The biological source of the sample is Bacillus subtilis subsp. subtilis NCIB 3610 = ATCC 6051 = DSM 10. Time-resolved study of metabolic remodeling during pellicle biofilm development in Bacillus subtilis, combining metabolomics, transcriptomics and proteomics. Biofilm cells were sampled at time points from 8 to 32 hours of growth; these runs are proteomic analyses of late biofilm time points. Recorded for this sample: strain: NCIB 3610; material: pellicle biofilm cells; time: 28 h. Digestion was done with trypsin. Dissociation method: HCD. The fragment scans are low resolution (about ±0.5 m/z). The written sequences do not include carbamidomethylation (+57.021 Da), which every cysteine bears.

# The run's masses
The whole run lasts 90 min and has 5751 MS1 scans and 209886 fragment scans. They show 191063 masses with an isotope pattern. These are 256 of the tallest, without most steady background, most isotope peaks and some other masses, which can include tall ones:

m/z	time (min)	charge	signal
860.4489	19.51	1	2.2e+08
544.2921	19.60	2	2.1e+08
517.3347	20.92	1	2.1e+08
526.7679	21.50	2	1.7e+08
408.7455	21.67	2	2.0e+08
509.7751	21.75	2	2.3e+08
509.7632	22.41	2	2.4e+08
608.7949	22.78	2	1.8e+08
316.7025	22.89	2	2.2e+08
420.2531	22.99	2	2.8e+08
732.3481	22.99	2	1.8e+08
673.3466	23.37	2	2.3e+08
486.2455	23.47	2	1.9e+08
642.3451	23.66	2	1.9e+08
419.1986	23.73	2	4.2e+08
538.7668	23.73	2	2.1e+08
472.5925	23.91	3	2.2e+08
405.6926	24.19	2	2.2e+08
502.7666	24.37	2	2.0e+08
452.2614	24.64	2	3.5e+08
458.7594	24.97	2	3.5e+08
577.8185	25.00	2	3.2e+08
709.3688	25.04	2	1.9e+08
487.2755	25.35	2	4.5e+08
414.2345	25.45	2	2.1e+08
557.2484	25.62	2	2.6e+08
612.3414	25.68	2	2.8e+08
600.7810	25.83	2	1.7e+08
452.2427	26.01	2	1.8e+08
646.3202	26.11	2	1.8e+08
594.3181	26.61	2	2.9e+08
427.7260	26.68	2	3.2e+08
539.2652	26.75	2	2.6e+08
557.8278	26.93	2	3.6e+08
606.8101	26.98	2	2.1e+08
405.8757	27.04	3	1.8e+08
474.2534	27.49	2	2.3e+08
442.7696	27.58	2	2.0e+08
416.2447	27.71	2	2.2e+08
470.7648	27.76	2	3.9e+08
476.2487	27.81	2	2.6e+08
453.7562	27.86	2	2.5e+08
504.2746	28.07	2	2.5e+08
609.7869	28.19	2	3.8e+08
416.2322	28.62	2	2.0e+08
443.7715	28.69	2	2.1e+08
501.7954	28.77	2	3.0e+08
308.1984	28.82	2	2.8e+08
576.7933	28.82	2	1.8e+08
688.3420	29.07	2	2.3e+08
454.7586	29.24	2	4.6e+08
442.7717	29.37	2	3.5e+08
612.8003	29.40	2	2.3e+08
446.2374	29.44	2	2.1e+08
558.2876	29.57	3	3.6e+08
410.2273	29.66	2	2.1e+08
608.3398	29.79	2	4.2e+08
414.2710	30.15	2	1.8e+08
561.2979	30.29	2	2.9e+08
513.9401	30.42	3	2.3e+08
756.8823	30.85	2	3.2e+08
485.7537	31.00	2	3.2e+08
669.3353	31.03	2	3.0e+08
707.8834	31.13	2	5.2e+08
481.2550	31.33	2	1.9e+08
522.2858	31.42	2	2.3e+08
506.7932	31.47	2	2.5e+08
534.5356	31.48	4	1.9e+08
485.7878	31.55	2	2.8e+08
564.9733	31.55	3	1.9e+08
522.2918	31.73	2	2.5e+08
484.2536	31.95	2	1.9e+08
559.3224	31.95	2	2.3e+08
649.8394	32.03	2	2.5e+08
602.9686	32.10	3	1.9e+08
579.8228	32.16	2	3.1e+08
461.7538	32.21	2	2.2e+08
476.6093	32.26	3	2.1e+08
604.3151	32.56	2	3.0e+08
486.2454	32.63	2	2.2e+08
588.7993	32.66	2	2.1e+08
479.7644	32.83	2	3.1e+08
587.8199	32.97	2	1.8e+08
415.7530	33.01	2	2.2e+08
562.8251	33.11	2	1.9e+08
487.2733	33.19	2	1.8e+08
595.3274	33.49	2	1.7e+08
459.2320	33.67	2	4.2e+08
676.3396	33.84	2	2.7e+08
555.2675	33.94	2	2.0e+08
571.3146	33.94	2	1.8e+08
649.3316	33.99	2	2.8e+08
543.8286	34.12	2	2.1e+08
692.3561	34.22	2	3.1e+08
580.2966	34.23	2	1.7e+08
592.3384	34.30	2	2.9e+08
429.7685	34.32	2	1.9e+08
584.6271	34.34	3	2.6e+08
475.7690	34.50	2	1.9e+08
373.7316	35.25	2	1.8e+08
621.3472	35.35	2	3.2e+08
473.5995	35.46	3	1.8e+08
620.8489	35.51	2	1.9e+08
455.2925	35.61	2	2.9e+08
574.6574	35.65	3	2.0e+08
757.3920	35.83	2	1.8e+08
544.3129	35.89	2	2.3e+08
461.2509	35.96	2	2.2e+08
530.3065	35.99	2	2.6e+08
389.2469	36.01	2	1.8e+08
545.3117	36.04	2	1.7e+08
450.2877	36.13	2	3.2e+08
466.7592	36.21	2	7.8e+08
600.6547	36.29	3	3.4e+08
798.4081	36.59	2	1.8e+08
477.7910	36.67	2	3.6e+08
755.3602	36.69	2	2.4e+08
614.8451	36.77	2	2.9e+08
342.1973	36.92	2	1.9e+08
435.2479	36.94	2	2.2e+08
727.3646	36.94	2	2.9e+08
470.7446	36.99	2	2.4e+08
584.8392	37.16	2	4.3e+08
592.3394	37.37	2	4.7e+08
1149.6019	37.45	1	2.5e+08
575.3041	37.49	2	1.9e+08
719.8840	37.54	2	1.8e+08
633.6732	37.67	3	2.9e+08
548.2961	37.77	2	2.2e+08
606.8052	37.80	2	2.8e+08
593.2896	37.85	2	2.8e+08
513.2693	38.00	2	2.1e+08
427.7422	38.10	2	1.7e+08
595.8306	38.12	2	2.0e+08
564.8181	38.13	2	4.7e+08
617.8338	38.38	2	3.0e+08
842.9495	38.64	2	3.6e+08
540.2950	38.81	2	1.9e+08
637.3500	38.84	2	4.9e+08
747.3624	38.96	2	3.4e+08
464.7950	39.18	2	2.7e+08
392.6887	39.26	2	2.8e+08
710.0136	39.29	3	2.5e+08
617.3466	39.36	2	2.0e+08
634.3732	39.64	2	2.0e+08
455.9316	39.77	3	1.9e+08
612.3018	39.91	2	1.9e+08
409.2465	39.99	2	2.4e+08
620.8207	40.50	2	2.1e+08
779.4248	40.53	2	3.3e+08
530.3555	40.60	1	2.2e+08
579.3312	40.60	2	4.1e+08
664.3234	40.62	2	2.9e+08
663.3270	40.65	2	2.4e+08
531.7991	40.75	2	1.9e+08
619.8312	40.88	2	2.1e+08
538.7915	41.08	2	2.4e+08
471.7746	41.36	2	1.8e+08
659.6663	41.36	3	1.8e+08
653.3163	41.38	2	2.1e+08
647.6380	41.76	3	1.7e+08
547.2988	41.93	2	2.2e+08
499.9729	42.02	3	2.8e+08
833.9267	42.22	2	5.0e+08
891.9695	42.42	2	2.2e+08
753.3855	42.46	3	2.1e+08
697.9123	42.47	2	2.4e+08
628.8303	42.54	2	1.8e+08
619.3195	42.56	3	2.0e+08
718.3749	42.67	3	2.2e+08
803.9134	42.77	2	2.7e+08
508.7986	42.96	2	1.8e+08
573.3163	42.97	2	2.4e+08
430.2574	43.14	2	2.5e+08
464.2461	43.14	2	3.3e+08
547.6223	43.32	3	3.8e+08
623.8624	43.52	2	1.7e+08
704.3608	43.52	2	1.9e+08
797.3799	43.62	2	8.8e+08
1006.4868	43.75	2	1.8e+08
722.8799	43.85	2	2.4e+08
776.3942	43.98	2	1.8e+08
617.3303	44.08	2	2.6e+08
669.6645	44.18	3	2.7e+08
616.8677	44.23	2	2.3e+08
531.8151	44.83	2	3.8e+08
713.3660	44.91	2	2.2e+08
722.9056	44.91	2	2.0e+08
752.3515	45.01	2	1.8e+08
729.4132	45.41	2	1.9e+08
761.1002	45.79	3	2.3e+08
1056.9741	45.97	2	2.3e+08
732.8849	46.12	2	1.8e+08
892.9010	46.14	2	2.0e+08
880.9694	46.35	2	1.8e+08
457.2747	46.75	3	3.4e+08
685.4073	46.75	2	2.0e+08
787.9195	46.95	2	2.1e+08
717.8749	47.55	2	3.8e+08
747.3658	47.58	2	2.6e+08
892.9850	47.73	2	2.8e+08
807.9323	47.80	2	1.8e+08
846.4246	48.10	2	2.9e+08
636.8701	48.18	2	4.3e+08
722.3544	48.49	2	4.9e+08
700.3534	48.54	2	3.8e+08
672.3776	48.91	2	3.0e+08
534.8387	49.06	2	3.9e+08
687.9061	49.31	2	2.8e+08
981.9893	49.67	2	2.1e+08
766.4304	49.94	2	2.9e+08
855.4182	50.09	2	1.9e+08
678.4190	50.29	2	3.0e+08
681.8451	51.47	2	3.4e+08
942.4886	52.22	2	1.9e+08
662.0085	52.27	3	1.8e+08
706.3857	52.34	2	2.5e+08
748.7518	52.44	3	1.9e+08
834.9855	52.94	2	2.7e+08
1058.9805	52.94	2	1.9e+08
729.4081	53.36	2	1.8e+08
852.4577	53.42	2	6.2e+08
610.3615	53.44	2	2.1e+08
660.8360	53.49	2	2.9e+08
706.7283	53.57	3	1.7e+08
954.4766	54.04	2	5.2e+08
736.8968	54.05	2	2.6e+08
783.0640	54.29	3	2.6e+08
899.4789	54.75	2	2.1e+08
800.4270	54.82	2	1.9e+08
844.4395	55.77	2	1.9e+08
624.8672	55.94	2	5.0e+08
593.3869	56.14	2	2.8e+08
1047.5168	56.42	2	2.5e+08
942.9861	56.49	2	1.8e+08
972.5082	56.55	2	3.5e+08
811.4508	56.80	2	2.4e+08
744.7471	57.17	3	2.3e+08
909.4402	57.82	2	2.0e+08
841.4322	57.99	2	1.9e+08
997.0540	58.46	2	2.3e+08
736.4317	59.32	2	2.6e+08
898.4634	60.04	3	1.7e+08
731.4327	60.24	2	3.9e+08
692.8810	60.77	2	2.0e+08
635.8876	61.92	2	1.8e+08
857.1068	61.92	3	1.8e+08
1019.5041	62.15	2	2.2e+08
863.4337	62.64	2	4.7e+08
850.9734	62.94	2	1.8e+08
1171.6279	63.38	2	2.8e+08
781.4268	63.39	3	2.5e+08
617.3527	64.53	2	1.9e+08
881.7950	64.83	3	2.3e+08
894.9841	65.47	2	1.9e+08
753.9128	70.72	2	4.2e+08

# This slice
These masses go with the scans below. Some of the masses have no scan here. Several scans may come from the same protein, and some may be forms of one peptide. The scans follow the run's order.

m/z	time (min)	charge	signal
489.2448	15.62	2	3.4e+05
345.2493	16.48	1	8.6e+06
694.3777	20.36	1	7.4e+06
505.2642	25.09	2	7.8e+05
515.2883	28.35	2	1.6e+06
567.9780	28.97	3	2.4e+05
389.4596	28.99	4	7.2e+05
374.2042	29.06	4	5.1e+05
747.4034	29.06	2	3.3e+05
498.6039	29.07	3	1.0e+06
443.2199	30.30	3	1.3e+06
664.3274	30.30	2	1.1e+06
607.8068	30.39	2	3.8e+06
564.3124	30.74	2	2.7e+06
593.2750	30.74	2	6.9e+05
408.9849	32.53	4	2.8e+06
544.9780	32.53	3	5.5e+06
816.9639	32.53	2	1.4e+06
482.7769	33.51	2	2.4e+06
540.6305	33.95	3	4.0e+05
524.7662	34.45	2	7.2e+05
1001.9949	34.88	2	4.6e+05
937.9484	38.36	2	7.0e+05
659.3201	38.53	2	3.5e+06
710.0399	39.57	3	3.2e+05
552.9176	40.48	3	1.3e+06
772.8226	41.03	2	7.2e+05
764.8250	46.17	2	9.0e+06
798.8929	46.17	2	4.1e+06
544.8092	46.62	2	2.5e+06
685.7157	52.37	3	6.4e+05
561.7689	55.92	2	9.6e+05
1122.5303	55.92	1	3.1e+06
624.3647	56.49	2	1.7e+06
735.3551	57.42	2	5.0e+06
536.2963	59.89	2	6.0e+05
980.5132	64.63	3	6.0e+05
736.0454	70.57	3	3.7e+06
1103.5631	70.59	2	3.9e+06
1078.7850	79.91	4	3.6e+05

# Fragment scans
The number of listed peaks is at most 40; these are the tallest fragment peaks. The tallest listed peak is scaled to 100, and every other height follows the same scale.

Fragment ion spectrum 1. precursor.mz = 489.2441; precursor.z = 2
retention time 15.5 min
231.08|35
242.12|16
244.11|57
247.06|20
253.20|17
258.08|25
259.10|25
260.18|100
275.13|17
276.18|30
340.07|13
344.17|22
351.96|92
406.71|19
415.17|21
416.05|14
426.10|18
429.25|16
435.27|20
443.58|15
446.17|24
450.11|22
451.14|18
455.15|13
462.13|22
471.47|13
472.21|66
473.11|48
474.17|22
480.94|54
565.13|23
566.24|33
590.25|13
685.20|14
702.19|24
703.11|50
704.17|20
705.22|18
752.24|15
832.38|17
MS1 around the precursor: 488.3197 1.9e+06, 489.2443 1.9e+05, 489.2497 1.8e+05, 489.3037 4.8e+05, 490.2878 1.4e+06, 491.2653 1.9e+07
Putative peptide: unknown

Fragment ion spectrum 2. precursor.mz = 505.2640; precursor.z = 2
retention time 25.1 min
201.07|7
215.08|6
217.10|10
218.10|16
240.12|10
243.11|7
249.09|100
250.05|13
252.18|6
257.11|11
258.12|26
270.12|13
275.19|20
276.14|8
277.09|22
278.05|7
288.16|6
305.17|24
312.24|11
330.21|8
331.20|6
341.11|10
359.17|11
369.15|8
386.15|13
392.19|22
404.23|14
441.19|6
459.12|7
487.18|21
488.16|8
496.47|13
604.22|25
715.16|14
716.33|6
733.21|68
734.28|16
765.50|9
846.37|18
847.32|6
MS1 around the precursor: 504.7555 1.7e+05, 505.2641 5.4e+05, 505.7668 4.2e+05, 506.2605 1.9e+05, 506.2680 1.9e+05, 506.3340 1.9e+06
Putative peptide: YLESIEQK (very strong)
From: Proline-responsive transcriptional activator PutR (putR, P94393)
Fragment ions:
- a2, 249.09
- y6, 733.21
- y2-17, 258.12
- y5, 604.22
- b2, 277.09
- y2, 275.19
- y7, 846.37
- y6 iso1, 734.28
- y3, 404.23
- y3-18, 386.15
- precursor-18^2+, 496.47
- y2-18, 257.11
- y7 iso1, 847.32

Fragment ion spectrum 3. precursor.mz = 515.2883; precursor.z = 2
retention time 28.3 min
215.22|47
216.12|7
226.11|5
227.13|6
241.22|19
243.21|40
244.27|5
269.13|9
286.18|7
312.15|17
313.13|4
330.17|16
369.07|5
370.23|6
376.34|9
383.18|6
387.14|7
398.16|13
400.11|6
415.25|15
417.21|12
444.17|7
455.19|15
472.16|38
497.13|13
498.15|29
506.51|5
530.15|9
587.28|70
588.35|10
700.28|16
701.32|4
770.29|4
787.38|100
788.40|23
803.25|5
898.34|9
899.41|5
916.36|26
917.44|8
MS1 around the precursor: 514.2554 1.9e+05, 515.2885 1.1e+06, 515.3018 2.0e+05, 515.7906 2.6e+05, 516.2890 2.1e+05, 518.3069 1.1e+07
Putative peptide: IESIGLNQR (very strong)
From: Proline-responsive transcriptional activator PutR (putR, P94393)
Fragment ions:
- y7, 787.38
- y5, 587.28
- a2, 215.22
- b2, 243.21
- y8, 916.36
- y7 iso1, 788.40
- b3-18, 312.15
- y6, 700.28
- b3, 330.17
- a4, 415.25
- y3, 417.21
- y5 iso1, 588.35
- y8-18, 898.34
- y4, 530.15
- y8 iso1, 917.44
- y2-17, 286.18
- y3-17, 400.11
- b2-17, 226.11
- y7-17, 770.29
- y6 iso1, 701.32

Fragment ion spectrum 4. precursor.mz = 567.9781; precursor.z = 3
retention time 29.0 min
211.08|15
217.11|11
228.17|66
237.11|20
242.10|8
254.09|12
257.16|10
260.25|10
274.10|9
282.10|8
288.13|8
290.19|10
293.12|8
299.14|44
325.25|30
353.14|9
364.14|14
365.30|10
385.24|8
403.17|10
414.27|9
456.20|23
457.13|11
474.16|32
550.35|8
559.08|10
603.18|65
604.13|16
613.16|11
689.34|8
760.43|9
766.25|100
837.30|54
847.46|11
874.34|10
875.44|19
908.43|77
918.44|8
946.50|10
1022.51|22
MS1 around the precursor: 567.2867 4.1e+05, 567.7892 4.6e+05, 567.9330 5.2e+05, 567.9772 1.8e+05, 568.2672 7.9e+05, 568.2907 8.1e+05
Putative peptide: unknown

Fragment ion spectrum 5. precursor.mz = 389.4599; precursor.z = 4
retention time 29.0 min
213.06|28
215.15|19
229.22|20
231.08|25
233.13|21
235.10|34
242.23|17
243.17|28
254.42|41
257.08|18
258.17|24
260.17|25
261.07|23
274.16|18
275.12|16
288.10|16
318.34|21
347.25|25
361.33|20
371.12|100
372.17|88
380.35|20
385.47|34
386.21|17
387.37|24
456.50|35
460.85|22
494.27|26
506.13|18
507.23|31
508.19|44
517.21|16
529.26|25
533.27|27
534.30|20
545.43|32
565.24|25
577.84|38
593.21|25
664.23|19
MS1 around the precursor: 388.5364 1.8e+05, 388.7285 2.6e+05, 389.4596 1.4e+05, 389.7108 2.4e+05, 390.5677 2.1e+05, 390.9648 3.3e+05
Putative peptide: GLETPHHHLWSLK (very strong)
From: Uncharacterized N-acetyltransferase YycN (yycN, O32293)
Fragment ions:
- y9^2+, 577.84
- y2-17, 243.17
- y4, 533.27
- y2, 260.17
- y8^2+, 529.26
- y3, 347.25
- y7^2+, 460.85
- b6^2+, 318.34

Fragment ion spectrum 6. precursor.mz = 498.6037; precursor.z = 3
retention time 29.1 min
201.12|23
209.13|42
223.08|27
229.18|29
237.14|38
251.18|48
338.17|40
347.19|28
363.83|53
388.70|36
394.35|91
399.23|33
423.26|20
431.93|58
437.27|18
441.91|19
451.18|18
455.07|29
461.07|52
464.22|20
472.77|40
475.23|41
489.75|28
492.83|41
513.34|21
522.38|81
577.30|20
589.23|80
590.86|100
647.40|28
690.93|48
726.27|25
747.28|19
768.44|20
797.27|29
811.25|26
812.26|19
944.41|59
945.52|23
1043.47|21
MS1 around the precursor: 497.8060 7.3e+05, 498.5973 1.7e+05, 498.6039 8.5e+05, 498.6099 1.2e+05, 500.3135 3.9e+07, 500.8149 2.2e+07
Putative peptide: LSLHVFAHNQTAR (very strong)
From: Uncharacterized N-acetyltransferase YycN (yycN, O32293)
Fragment ions:
- y10^2+, 590.86
- y10^3+, 394.35
- y9^2+, 522.38
- y5, 589.23
- y8, 944.41
- y11^3+, 431.93
- y6^2+, 363.83
- y12^3+, 461.07
- y12^2+, 690.93
- y4, 475.23
- precursor-18^3+, 492.83
- y8^2+, 472.77
- y7^2+, 399.23
- y2-17 or y4-18^2+, 229.18
- y7, 797.27
- y11^2+, 647.40
- y3, 347.19
- y6, 726.27
- b2, 201.12
- y8 iso1, 945.52
- y9, 1043.47
- y9-18^2+, 513.34
- a4, 423.26
- b7, 768.44
- y8-17^2+ or y8-18^2+, 464.22
- b4, 451.18

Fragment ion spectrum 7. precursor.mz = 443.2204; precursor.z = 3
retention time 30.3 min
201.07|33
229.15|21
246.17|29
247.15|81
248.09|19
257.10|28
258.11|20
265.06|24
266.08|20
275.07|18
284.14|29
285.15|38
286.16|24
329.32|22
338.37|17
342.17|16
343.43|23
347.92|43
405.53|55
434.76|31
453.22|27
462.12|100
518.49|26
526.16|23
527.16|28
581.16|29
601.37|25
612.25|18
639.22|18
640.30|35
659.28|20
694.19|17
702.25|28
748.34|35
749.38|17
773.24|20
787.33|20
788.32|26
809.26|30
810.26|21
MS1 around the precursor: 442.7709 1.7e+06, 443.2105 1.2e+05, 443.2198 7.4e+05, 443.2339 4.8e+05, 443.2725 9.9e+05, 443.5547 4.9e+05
Putative peptide: EYILDICHHK (very strong)
From: Shikimate kinase (aroK, P37944)
Fragment ions:
- y7^2+, 462.12
- y6^2+, 405.53
- y5^2+, 347.92
- y6, 809.26
- y4, 581.16
- y2, 284.14
- y8^2+, 518.49
- a2, 265.06
- b2-18, 275.07
- y5, 694.19

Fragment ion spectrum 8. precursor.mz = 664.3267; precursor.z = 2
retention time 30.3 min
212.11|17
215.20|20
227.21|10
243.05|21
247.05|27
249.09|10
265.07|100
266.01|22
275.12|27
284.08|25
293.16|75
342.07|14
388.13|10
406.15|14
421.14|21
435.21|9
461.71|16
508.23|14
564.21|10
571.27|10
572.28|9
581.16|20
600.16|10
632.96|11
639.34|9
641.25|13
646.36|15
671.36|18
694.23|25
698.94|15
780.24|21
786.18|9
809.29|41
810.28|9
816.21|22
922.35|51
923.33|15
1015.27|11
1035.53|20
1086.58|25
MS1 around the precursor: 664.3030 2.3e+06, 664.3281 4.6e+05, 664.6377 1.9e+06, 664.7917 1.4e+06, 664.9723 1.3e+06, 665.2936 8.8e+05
Same neutral mass as scan 7, in a different charge state and at about the same time. The peaks in common include scan 7's y2, y4, y5, y6 and y7^2+.
Putative peptide: EYILDICHHK (very strong)
From: Shikimate kinase (aroK, P37944)
Fragment ions:
- a2, 265.07
- b2, 293.16
- y7, 922.35
- y6, 809.29
- b2-18, 275.12
- y5, 694.23
- y2, 284.08
- y3, 421.14
- y8, 1035.53
- y4, 581.16
- y7^2+, 461.71
- y7 iso1, 923.33
- b3, 406.15
- y4-17, 564.21
- b3-18, 388.13
- y6 iso1, 810.28

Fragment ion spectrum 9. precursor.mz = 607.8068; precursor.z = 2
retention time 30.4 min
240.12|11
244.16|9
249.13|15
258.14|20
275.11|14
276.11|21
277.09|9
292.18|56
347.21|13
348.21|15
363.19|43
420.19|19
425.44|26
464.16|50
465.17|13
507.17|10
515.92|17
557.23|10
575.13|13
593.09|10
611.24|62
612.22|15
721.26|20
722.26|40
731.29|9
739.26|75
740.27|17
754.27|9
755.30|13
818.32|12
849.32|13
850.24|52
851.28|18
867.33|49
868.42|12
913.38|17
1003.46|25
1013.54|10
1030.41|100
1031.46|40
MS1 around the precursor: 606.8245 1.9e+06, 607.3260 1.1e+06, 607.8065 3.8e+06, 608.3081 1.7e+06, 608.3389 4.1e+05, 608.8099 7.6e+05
Putative peptide: AIYQQFTSEK (very strong)
From: Proline-responsive transcriptional activator PutR (putR, P94393)
Fragment ions:
- y8, 1030.41
- y6, 739.26
- y5, 611.24
- y4, 464.16
- y7, 867.33
- y3, 363.19
- y8 iso1, 1031.46
- y6-17, 722.26
- y2, 276.11
- y2-18, 258.14
- y6-18, 721.26
- y8^2+, 515.92
- y6 iso1, 740.27
- y5 iso1, 612.22
- b3, 348.21
- y4 iso1, 465.17
- y7-18, 849.32
- y7 iso1, 868.42

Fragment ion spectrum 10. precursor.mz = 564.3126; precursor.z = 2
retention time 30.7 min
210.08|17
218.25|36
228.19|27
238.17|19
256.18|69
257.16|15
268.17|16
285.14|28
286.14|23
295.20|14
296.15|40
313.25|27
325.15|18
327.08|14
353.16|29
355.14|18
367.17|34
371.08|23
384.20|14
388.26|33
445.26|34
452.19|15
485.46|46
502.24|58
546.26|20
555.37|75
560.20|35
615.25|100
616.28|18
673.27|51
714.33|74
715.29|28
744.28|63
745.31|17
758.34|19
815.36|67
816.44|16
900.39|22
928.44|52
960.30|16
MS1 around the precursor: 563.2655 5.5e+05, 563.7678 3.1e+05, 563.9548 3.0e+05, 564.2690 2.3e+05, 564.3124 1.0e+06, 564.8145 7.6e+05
Putative peptide: QALAALDQAAR (very strong)
From: Uncharacterized N-acetyltransferase YycN (yycN, O32293)
Fragment ions:
- precursor-18^2+, 555.37
- y8, 815.36
- y7, 744.28
- y9, 928.44
- y6, 673.27
- b3-17, 296.15
- y5, 560.20
- y4, 445.26
- b4-17, 367.17
- a3, 285.14
- b3, 313.25
- y7 iso1, 745.31
- y8 iso1, 816.44
- b3-18, 295.20
- b4, 384.20

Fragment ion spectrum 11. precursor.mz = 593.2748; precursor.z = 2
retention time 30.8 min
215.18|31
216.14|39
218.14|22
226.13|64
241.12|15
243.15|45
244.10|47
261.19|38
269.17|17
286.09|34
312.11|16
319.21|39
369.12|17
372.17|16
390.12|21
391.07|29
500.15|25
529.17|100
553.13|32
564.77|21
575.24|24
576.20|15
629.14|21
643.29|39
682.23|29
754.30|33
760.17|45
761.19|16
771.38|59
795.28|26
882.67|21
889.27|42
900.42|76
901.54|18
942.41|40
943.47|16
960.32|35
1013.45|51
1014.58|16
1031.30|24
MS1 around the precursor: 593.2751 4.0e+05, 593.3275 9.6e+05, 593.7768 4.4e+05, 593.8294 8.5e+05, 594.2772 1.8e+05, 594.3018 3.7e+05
Putative peptide: NEFLEYENK (very strong)
From: Proline-responsive transcriptional activator PutR (putR, P94393)
Fragment ions:
- b2, 244.10
- y2-18, 243.15
- y7, 942.41
- a2, 216.14
- y2, 261.19
- y4, 553.13
- y5, 682.23
- b3, 391.07
- y6, 795.28
- y3, 390.12
- y3-18, 372.17
- y7 iso1, 943.47

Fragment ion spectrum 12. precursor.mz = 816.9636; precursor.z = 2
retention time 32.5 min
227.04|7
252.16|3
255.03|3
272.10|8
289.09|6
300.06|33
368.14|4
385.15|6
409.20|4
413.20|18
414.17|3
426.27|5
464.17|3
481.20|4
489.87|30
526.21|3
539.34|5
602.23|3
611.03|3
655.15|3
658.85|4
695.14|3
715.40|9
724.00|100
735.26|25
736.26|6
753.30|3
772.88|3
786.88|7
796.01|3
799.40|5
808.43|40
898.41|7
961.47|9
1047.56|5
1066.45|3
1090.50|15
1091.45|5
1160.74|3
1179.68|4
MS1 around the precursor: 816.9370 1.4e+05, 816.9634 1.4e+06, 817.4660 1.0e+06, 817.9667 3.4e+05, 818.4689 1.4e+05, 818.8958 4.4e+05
Putative peptide: ADLLIESRPVLHNR (very strong)
From: Shikimate kinase (aroK, P37944)
Fragment ions:
- y12^2+, 724.00
- b3, 300.06
- y8^2+, 489.87
- y6, 735.26
- b4, 413.20
- y9-17, 1090.50
- y12-18^2+ or y12-17^2+, 715.40
- y8-17, 961.47
- b8, 898.41
- a4, 385.15
- y6 iso1, 736.26
- y2, 289.09
- y9-17 iso1, 1091.45
- y4, 539.34
- y3, 426.27
- a11, 1179.68
- y3-17, 409.20
- b6, 655.15
- b5, 526.21
- b4 iso1, 414.17

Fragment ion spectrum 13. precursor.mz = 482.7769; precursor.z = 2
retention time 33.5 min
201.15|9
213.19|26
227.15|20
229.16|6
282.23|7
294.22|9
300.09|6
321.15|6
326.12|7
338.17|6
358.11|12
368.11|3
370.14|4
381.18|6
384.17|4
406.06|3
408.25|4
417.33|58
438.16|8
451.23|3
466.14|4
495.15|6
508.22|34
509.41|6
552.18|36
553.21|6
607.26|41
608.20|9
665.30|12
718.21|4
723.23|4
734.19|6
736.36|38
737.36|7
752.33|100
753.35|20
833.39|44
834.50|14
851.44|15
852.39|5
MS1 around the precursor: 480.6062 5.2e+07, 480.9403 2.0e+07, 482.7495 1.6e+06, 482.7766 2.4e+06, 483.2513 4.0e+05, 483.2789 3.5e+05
Putative peptide: IVSLGGGSFK (very strong)
From: Shikimate kinase (aroK, P37944)
Fragment ions:
- y8, 752.33
- y9-18^2+, 417.33
- y6, 552.18
- b2, 213.19
- y8 iso1, 753.35
- y9, 851.44
- y7, 665.30
- y2, 294.22
- y4, 438.16
- b3-18, 282.23
- b3, 300.09
- y6 iso1, 553.21
- y3, 381.18
- y5, 495.15
- y9 iso1, 852.39

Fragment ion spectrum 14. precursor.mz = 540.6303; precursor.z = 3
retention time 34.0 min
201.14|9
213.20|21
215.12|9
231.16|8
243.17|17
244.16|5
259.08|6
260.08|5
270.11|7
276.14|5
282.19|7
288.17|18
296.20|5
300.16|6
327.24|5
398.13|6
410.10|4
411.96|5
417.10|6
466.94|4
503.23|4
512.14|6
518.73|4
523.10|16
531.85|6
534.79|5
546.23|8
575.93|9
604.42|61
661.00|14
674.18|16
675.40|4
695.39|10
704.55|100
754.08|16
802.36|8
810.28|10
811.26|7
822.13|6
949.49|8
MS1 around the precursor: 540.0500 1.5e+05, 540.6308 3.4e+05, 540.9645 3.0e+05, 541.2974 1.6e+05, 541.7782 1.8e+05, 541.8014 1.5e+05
Relative to scan 13, the neutral mass is about 655.33 Da heavier. The peaks in common include that scan's b2 and b3. Moved by the same mass: that scan's y2 to 949.49 (y7 here).
Putative peptide: IVSLGGGSFKQEEIR (very strong)
From: Shikimate kinase (aroK, P37944)
Fragment ions:
- y13^2+, 704.55
- y11^2+, 604.42
- b2, 213.20
- y2, 288.17
- y14^2+, 754.08
- y5, 674.18
- y12^2+, 661.00
- y13-18^2+, 695.39
- y10^2+, 575.93
- y6, 802.36
- y7, 949.49
- y4, 546.23
- b3-18, 282.19
- y2-18, 270.11
- y3, 417.10
- b3, 300.16
- b8-18^2+, 327.24
- y8^2+, 518.73

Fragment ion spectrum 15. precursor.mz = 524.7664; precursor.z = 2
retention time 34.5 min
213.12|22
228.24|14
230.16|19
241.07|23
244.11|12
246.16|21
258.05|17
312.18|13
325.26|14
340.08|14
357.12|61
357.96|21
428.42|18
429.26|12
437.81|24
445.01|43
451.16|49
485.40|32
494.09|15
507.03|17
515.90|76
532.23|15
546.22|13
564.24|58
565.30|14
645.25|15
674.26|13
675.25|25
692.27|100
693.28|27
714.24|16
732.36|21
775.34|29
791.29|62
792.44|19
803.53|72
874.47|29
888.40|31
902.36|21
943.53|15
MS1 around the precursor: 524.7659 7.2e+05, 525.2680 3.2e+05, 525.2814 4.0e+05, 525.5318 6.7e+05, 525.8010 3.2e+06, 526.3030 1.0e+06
Putative peptide: CPVQIFER (very strong)
From: Proline-responsive transcriptional activator PutR (putR, P94393)
Fragment ions:
- y5, 692.27
- precursor-18^2+, 515.90
- y6, 791.29
- b3, 357.12
- y4, 564.24
- y3, 451.16
- y7^2+, 445.01
- y7, 888.40
- b7, 874.47
- y5 iso1, 693.28
- y5-17, 675.25
- b3 iso1, 357.96
- a2, 230.16
- y6 iso1, 792.44
- b2, 258.05
- y4 iso1, 565.30
- y5-18, 674.26
- y4-18, 546.22

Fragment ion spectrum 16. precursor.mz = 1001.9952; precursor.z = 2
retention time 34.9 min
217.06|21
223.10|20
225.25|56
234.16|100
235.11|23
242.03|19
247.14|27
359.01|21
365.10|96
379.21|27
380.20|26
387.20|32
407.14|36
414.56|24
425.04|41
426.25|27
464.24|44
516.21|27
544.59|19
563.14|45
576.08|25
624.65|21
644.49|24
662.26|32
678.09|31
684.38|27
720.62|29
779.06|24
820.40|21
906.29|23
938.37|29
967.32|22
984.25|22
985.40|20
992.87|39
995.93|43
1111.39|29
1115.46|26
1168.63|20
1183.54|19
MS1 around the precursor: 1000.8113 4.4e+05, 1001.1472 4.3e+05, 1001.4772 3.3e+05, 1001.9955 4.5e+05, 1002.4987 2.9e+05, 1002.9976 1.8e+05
Putative peptide: KLYEQTGFQETDVVMSK (very strong)
From: Uncharacterized N-acetyltransferase YycN (yycN, O32293)
Fragment ions:
- y2, 234.16
- y3, 365.10
- y5, 563.14
- y4, 464.24
- precursor-18^2+, 992.87
- b3-18, 387.20
- b5, 662.26
- y6, 678.09
- b4-18, 516.21
- b8, 967.32
- b7, 820.40
- y2-17, 217.06
- y10, 1183.54
- b2, 242.03

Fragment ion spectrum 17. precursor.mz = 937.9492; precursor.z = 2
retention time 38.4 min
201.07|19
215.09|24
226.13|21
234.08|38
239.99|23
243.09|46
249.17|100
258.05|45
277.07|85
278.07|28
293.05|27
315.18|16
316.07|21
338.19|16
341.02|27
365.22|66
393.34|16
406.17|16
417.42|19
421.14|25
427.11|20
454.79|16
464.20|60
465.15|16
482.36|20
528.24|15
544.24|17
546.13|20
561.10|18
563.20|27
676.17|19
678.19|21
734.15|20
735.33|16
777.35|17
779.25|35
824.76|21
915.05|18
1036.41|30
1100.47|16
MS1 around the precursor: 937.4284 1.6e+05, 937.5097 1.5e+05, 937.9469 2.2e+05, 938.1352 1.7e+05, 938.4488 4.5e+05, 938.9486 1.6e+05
Against scan 16, the neutral mass is about 128.09 Da lighter. Recurring here: scan 16's y2, y3, y4, y5 and y6.
Putative peptide: LYEQTGFQETDVVMSK (very strong)
From: Uncharacterized N-acetyltransferase YycN (yycN, O32293)
Fragment ions:
- a2, 249.17
- b2, 277.07
- y3, 365.22
- y4, 464.20
- y2, 234.08
- y7, 779.25
- y9, 1036.41
- y5, 563.20
- y6, 678.19
- y5-17, 546.13
- y4 iso1, 465.15
- b3, 406.17
- y8^2+, 454.79

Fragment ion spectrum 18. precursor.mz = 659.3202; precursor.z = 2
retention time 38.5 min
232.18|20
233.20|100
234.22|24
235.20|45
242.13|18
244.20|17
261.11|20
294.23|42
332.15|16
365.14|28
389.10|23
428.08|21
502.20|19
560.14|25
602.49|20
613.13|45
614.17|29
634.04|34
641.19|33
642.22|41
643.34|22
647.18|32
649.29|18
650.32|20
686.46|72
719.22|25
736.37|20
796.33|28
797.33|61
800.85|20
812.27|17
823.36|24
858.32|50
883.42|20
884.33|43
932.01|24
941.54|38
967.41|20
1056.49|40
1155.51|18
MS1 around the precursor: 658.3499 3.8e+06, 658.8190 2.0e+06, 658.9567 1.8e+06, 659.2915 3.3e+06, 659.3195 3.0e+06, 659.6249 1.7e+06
Putative peptide: no peptide assigned

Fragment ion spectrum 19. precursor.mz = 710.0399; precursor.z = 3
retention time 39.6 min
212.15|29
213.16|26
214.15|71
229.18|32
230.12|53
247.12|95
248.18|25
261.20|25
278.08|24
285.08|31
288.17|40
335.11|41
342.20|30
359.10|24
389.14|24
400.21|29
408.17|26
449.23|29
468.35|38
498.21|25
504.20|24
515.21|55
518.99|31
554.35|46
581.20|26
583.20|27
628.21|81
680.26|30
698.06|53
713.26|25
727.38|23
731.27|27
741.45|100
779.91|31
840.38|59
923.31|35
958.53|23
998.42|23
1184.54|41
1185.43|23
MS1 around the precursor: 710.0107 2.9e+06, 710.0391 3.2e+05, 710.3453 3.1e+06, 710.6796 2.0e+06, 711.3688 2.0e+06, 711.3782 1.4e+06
Putative peptide: none found

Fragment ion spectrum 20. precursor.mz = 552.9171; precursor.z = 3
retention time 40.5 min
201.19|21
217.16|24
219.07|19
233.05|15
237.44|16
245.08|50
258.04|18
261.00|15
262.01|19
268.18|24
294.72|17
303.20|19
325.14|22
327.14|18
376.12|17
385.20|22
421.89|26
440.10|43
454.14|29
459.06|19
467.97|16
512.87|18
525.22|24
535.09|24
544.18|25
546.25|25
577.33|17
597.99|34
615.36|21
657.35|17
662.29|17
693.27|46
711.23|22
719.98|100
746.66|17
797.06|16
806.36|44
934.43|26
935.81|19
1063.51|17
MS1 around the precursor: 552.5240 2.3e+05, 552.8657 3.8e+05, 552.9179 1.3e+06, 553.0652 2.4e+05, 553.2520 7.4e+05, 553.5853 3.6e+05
Putative peptide: SMDEMEQLFNERK (very strong)
From: Shikimate kinase (aroK, P37944)
Fragment ions:
- y11^2+, 719.98
- y5, 693.27
- y6, 806.36
- y9^2+, 597.99
- y7, 934.43
- y4, 546.25
- y2, 303.20
- b2, 219.07
- y10^2+, 662.29
- y8, 1063.51
- y7^2+, 467.97

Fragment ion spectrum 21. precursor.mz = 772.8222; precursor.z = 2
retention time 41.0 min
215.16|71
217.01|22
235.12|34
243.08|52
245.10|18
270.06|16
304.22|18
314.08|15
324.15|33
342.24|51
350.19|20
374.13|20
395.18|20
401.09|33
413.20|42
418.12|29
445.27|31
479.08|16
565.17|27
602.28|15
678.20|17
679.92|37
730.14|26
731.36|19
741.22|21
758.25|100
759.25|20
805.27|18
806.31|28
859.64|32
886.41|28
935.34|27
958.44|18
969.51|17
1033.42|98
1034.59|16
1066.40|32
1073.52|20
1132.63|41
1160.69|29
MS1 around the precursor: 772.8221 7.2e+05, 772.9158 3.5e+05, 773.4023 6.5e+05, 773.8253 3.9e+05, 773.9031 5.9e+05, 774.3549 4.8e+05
Putative peptide: SM[Oxidation]DEMEQLFNER (very strong)
From: Shikimate kinase (aroK, P37944)
Fragment ions:
- b2, 235.12
- y3-17, 401.09
- y8, 1066.40
- y3, 418.12
- y6, 806.31
- y7, 935.34
- y4, 565.17
- b2-18, 217.01
- b3, 350.19
- y2, 304.22
- y5, 678.20
- b4, 479.08

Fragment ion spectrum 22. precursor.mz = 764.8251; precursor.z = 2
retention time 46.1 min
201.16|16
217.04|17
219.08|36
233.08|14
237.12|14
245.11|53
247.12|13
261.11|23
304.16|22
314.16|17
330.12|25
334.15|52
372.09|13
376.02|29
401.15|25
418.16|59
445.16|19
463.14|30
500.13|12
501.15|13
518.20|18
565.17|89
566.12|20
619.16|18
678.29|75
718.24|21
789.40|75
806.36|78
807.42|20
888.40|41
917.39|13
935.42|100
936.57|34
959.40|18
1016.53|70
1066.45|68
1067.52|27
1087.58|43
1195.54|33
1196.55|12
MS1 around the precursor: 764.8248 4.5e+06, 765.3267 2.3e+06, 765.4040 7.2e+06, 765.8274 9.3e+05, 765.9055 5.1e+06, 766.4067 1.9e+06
Relative to scan 21, the neutral mass is about 15.99 Da lighter. Shared peaks include that scan's y2, y3, y4, y5, y6, y7 and y8. Moved by the same mass: scan 21's b2 to 219.08, b3 to 334.15, b4 to 463.14.
Putative peptide: SMDEMEQLFNER (very strong)
From: Shikimate kinase (aroK, P37944)
Fragment ions:
- y7, 935.42
- y4, 565.17
- y6, 806.36
- y5, 678.29
- y6-17, 789.40
- y8, 1066.45
- y3, 418.16
- b3, 334.15
- b2, 219.08
- y7 iso1, 936.57
- y9, 1195.54
- b4, 463.14
- y8 iso1, 1067.52
- y3-17, 401.15
- y2, 304.16
- y6 iso1, 807.42
- b4-18, 445.16
- y7-18, 917.39
- y9 iso1, 1196.55

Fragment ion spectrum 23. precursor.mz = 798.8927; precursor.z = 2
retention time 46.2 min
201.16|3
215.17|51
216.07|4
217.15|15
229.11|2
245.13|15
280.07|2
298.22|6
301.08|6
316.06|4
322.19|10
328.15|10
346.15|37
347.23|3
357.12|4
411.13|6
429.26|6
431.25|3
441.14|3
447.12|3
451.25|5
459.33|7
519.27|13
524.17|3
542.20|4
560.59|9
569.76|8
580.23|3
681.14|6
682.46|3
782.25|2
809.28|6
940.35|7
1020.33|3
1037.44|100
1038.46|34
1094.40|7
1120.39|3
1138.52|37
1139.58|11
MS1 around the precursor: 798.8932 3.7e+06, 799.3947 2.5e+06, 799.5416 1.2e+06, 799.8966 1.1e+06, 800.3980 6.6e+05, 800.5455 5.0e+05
Putative peptide: TIMLTPMQTEEFR (very strong)
From: Uncharacterized N-acetyltransferase YycN (yycN, O32293)
Fragment ions:
- y8, 1037.44
- b2, 215.17
- b3, 346.15
- y9, 1138.52
- y8 iso1, 1038.46
- y8^2+, 519.27
- y9 iso1, 1139.58
- y2, 322.19
- b3-18, 328.15
- y9^2+, 569.76
- b4, 459.33
- y7, 940.35
- y6, 809.28
- y3, 451.25
- b5-18, 542.20
- y4, 580.23
- a4, 431.25
- b4-18, 441.14

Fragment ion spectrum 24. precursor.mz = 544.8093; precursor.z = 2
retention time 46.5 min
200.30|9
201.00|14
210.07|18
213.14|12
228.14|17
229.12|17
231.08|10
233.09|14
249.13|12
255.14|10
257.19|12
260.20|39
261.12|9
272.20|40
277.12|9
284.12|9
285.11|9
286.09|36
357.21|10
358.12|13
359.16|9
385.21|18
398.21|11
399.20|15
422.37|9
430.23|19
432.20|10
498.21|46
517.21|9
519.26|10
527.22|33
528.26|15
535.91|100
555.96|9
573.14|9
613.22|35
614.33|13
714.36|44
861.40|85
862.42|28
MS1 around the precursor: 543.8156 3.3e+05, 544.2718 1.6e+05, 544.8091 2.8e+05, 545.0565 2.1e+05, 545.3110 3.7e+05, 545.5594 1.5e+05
Putative peptide: QVFTDLLPR (very strong)
From: Uncharacterized N-acetyltransferase YycN (yycN, O32293)
Fragment ions:
- precursor-18^2+, 535.91
- y7, 861.40
- y4, 498.21
- y6, 714.36
- y2, 272.20
- y5, 613.22
- y7 iso1, 862.42
- b2-18, 210.07
- y3, 385.21
- b2, 228.14
- b3-17, 358.12
- y5 iso1, 614.33
- y2-17, 255.14
- b3-18, 357.21
- b5-18, 573.14

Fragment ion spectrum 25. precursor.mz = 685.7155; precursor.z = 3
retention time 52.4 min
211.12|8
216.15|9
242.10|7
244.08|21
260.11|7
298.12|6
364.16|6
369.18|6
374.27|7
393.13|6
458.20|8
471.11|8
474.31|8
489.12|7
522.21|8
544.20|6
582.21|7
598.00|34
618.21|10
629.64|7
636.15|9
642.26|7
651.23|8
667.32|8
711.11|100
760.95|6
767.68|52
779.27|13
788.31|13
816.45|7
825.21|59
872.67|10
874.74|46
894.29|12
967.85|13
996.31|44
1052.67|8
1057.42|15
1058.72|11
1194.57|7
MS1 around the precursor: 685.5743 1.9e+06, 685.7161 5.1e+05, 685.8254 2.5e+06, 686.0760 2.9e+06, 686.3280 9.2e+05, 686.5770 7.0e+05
Putative peptide: IPTPIYIGIGNEYNHLLK (strong)
From: Proline-responsive transcriptional activator PutR (putR, P94393)
Fragment ions:
- y13^2+, 767.68
- y15^2+, 872.67
- b2, 211.12
- b5, 522.21
- b6-18, 667.32
- y2, 260.11
- y11^2+, 629.64
- y2-18, 242.10
- y15^3+, 582.21

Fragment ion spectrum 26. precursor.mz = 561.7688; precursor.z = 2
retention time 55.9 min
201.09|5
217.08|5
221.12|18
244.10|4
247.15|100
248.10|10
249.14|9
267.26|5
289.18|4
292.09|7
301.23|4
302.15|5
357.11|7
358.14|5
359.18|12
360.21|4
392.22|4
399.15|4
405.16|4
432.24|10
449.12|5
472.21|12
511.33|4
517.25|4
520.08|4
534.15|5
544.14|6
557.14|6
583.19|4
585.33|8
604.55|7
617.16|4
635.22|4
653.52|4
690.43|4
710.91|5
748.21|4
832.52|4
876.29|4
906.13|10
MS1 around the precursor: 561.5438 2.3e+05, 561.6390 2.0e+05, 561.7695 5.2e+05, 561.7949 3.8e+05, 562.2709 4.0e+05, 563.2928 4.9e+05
Putative peptide: IGWDLYQPM (very strong)
From: Shikimate kinase (aroK, P37944)
Fragment ions:
- y2, 247.15
- b4, 472.21
- b5, 585.33
- b7, 876.29

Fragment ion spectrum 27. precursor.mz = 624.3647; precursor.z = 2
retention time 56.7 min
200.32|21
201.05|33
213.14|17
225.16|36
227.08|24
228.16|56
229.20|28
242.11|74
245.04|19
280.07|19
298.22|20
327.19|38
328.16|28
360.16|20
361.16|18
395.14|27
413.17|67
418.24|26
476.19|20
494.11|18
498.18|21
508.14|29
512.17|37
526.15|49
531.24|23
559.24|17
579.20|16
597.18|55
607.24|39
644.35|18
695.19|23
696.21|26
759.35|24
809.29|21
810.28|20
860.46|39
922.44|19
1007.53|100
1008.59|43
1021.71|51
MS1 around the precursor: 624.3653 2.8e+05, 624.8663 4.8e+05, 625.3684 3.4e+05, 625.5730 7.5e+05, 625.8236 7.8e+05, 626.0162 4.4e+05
Putative peptide: no peptide assigned

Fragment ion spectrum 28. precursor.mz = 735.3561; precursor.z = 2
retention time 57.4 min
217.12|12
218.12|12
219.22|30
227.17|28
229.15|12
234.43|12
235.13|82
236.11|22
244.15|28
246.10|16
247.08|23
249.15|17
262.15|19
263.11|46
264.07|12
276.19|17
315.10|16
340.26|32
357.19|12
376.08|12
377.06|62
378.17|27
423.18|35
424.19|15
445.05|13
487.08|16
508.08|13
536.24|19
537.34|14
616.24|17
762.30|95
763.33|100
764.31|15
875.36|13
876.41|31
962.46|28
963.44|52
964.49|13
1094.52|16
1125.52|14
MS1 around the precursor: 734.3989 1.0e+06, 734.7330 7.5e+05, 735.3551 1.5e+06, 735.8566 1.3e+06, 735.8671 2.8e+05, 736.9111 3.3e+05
Putative peptide: DFNMSIPEIFEK (very strong)
From: Shikimate kinase (aroK, P37944)
Fragment ions:
- y6, 762.30
- a2, 235.13
- b3, 377.06
- b2, 263.11
- y3, 423.18
- y8, 962.46
- y4, 536.24
- y2, 276.19
- b4, 508.08
- y7, 875.36

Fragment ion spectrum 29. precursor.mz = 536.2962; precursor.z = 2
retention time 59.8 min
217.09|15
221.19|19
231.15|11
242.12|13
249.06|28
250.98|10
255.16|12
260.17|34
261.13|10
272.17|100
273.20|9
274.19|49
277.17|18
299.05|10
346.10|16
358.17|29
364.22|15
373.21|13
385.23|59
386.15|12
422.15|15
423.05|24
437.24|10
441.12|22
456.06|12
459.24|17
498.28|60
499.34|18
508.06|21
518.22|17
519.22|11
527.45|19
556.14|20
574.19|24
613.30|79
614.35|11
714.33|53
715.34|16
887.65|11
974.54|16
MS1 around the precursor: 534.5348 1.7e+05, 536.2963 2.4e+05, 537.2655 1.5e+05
Against scan 24, this peptide measures about 17.03 Da lighter. Recurring here: scan 24's y2, y3, y4, y5 and y6.
Putative peptide: [Gln->pyro-Glu]-QVFTDLLPR (very strong)
From: Uncharacterized N-acetyltransferase YycN (yycN, O32293)
Fragment ions:
- y2, 272.17
- y5, 613.30
- y4, 498.28
- y3, 385.23
- y6, 714.33
- b3, 358.17
- b5, 574.19
- b4-18, 441.12
- b5-18, 556.14
- precursor-18^2+, 527.45
- y4 iso1, 499.34
- b4, 459.24
- y6 iso1, 715.34
- y2-17, 255.16
- y3 iso1, 386.15
- y5 iso1, 614.35

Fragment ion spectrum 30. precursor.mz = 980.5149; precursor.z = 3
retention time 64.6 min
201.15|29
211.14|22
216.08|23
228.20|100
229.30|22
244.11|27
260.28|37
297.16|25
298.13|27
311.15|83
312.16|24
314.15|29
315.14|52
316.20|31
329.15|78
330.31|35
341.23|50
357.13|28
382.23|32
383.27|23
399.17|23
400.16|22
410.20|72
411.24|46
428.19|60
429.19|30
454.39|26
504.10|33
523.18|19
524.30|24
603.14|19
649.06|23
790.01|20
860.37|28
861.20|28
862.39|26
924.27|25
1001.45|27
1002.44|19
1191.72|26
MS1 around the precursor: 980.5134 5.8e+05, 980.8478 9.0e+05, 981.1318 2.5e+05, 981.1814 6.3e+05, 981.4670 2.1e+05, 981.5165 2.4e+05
Putative peptide: INTVLPSMFSVVILHAANGDGEAVEDLK (strong)
From: Proline-responsive transcriptional activator PutR (putR, P94393)
Fragment ions:
- b2, 228.20
- b3-18, 311.15
- b3, 329.15
- b4-18, 410.20
- b4, 428.19
- y2, 260.28
- y4, 504.10
- y8, 860.37
- y3-18, 357.13
- b5-17, 524.30
- b2-17, 211.14
- y5, 603.14
- b5-18, 523.18

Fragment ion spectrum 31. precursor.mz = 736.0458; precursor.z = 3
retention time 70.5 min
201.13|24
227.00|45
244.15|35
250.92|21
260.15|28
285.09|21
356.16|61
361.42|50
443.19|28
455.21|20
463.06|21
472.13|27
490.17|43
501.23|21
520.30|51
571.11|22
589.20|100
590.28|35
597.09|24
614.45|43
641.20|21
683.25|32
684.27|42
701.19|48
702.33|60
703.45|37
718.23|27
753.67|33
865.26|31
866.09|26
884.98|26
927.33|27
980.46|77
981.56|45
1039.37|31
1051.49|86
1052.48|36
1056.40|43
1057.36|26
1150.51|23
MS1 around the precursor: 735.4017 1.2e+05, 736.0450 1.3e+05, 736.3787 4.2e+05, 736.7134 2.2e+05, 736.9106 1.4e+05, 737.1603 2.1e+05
Putative peptide: VATDNLSPEEVADYIVETLK (very strong)
From: Shikimate kinase (aroK, P37944)
Fragment ions:
- y5, 589.20
- y9, 1051.49
- y8, 980.46
- y6, 702.33
- b7, 701.19
- y8 iso1, 981.56
- y4, 490.17
- b10, 1056.40
- y9 iso1, 1052.48
- y5 iso1, 590.28
- a3, 244.15
- y13^2+, 753.67
- b7-18, 683.25
- y7, 865.26
- y2, 260.15
- b9, 927.33
- y4-18, 472.13
- b10 iso1, 1057.36
- y10, 1150.51
- b5, 501.23

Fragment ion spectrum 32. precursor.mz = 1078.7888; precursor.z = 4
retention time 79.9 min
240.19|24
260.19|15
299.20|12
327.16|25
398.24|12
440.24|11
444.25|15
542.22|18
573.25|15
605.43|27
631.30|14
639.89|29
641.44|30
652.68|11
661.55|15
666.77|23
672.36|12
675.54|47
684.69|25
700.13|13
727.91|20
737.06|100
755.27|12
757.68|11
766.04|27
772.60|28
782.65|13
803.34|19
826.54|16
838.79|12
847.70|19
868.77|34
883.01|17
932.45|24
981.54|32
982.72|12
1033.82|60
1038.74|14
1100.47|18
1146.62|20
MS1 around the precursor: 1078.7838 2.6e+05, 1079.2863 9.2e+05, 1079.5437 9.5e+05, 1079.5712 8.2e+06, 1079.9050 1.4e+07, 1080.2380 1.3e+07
Putative peptide: unassigned

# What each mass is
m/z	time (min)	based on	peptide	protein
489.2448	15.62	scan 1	unknown	-
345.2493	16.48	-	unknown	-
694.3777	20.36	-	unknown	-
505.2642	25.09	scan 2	YLESIEQK	putR
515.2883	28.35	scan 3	IESIGLNQR	putR
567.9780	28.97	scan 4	unknown	-
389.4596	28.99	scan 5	GLETPHHHLWSLK	yycN
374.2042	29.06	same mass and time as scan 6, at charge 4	LSLHVFAHNQTAR	yycN
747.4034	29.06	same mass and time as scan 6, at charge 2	LSLHVFAHNQTAR	yycN
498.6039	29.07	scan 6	LSLHVFAHNQTAR	yycN
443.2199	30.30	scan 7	EYILDICHHK	aroK
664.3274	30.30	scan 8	EYILDICHHK	aroK
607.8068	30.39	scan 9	AIYQQFTSEK	putR
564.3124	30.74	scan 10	QALAALDQAAR	yycN
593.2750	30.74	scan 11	NEFLEYENK	putR
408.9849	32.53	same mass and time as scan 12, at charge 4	ADLLIESRPVLHNR	aroK
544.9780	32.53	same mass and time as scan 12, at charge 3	ADLLIESRPVLHNR	aroK
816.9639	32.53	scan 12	ADLLIESRPVLHNR	aroK
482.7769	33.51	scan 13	IVSLGGGSFK	aroK
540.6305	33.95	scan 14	IVSLGGGSFKQEEIR	aroK
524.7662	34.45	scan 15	CPVQIFER	putR
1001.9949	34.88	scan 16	KLYEQTGFQETDVVMSK	yycN
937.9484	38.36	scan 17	LYEQTGFQETDVVMSK	yycN
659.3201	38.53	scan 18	unknown	-
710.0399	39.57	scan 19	unknown	-
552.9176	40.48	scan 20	SMDEMEQLFNERK	aroK
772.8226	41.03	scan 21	SM[Oxidation]DEMEQLFNER	aroK
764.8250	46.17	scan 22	SMDEMEQLFNER	aroK
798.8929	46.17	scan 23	TIMLTPMQTEEFR	yycN
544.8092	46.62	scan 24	QVFTDLLPR	yycN
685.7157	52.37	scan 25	IPTPIYIGIGNEYNHLLK	putR
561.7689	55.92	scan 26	IGWDLYQPM	aroK
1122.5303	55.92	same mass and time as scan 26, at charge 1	IGWDLYQPM	aroK
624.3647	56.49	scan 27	unknown	-
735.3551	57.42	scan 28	DFNMSIPEIFEK	aroK
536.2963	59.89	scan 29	[Gln->pyro-Glu]-QVFTDLLPR	yycN
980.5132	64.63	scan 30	INTVLPSMFSVVILHAANGDGEAVEDLK	putR
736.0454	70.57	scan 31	VATDNLSPEEVADYIVETLK	aroK
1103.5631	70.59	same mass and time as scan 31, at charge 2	VATDNLSPEEVADYIVETLK	aroK
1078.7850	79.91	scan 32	unknown	-

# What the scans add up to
- Scans 2, 3, 9, 11, 15, 25 and 30: 7 peptides of Proline-responsive transcriptional activator PutR (putR, P94393). These scans cover residues 62-69, 91-99, 163-172, 181-208, 264-281 and 317-333 of its 411 residues.
- Scans 5, 6, 10, 16, 17, 23, 24 and 29: 7 peptides of Uncharacterized N-acetyltransferase YycN (yycN, O32293). These scans cover residues 2-14, 45-66, 108-118 and 125-154 of its 156 residues.
- Scans 7, 8, 12, 13, 14, 20, 21, 22, 26, 28 and 31: 9 peptides of Shikimate kinase (aroK, P37944). These scans cover residues 49-60, 72-81, 85-99, 122-148 and 158-186 of its 186 residues.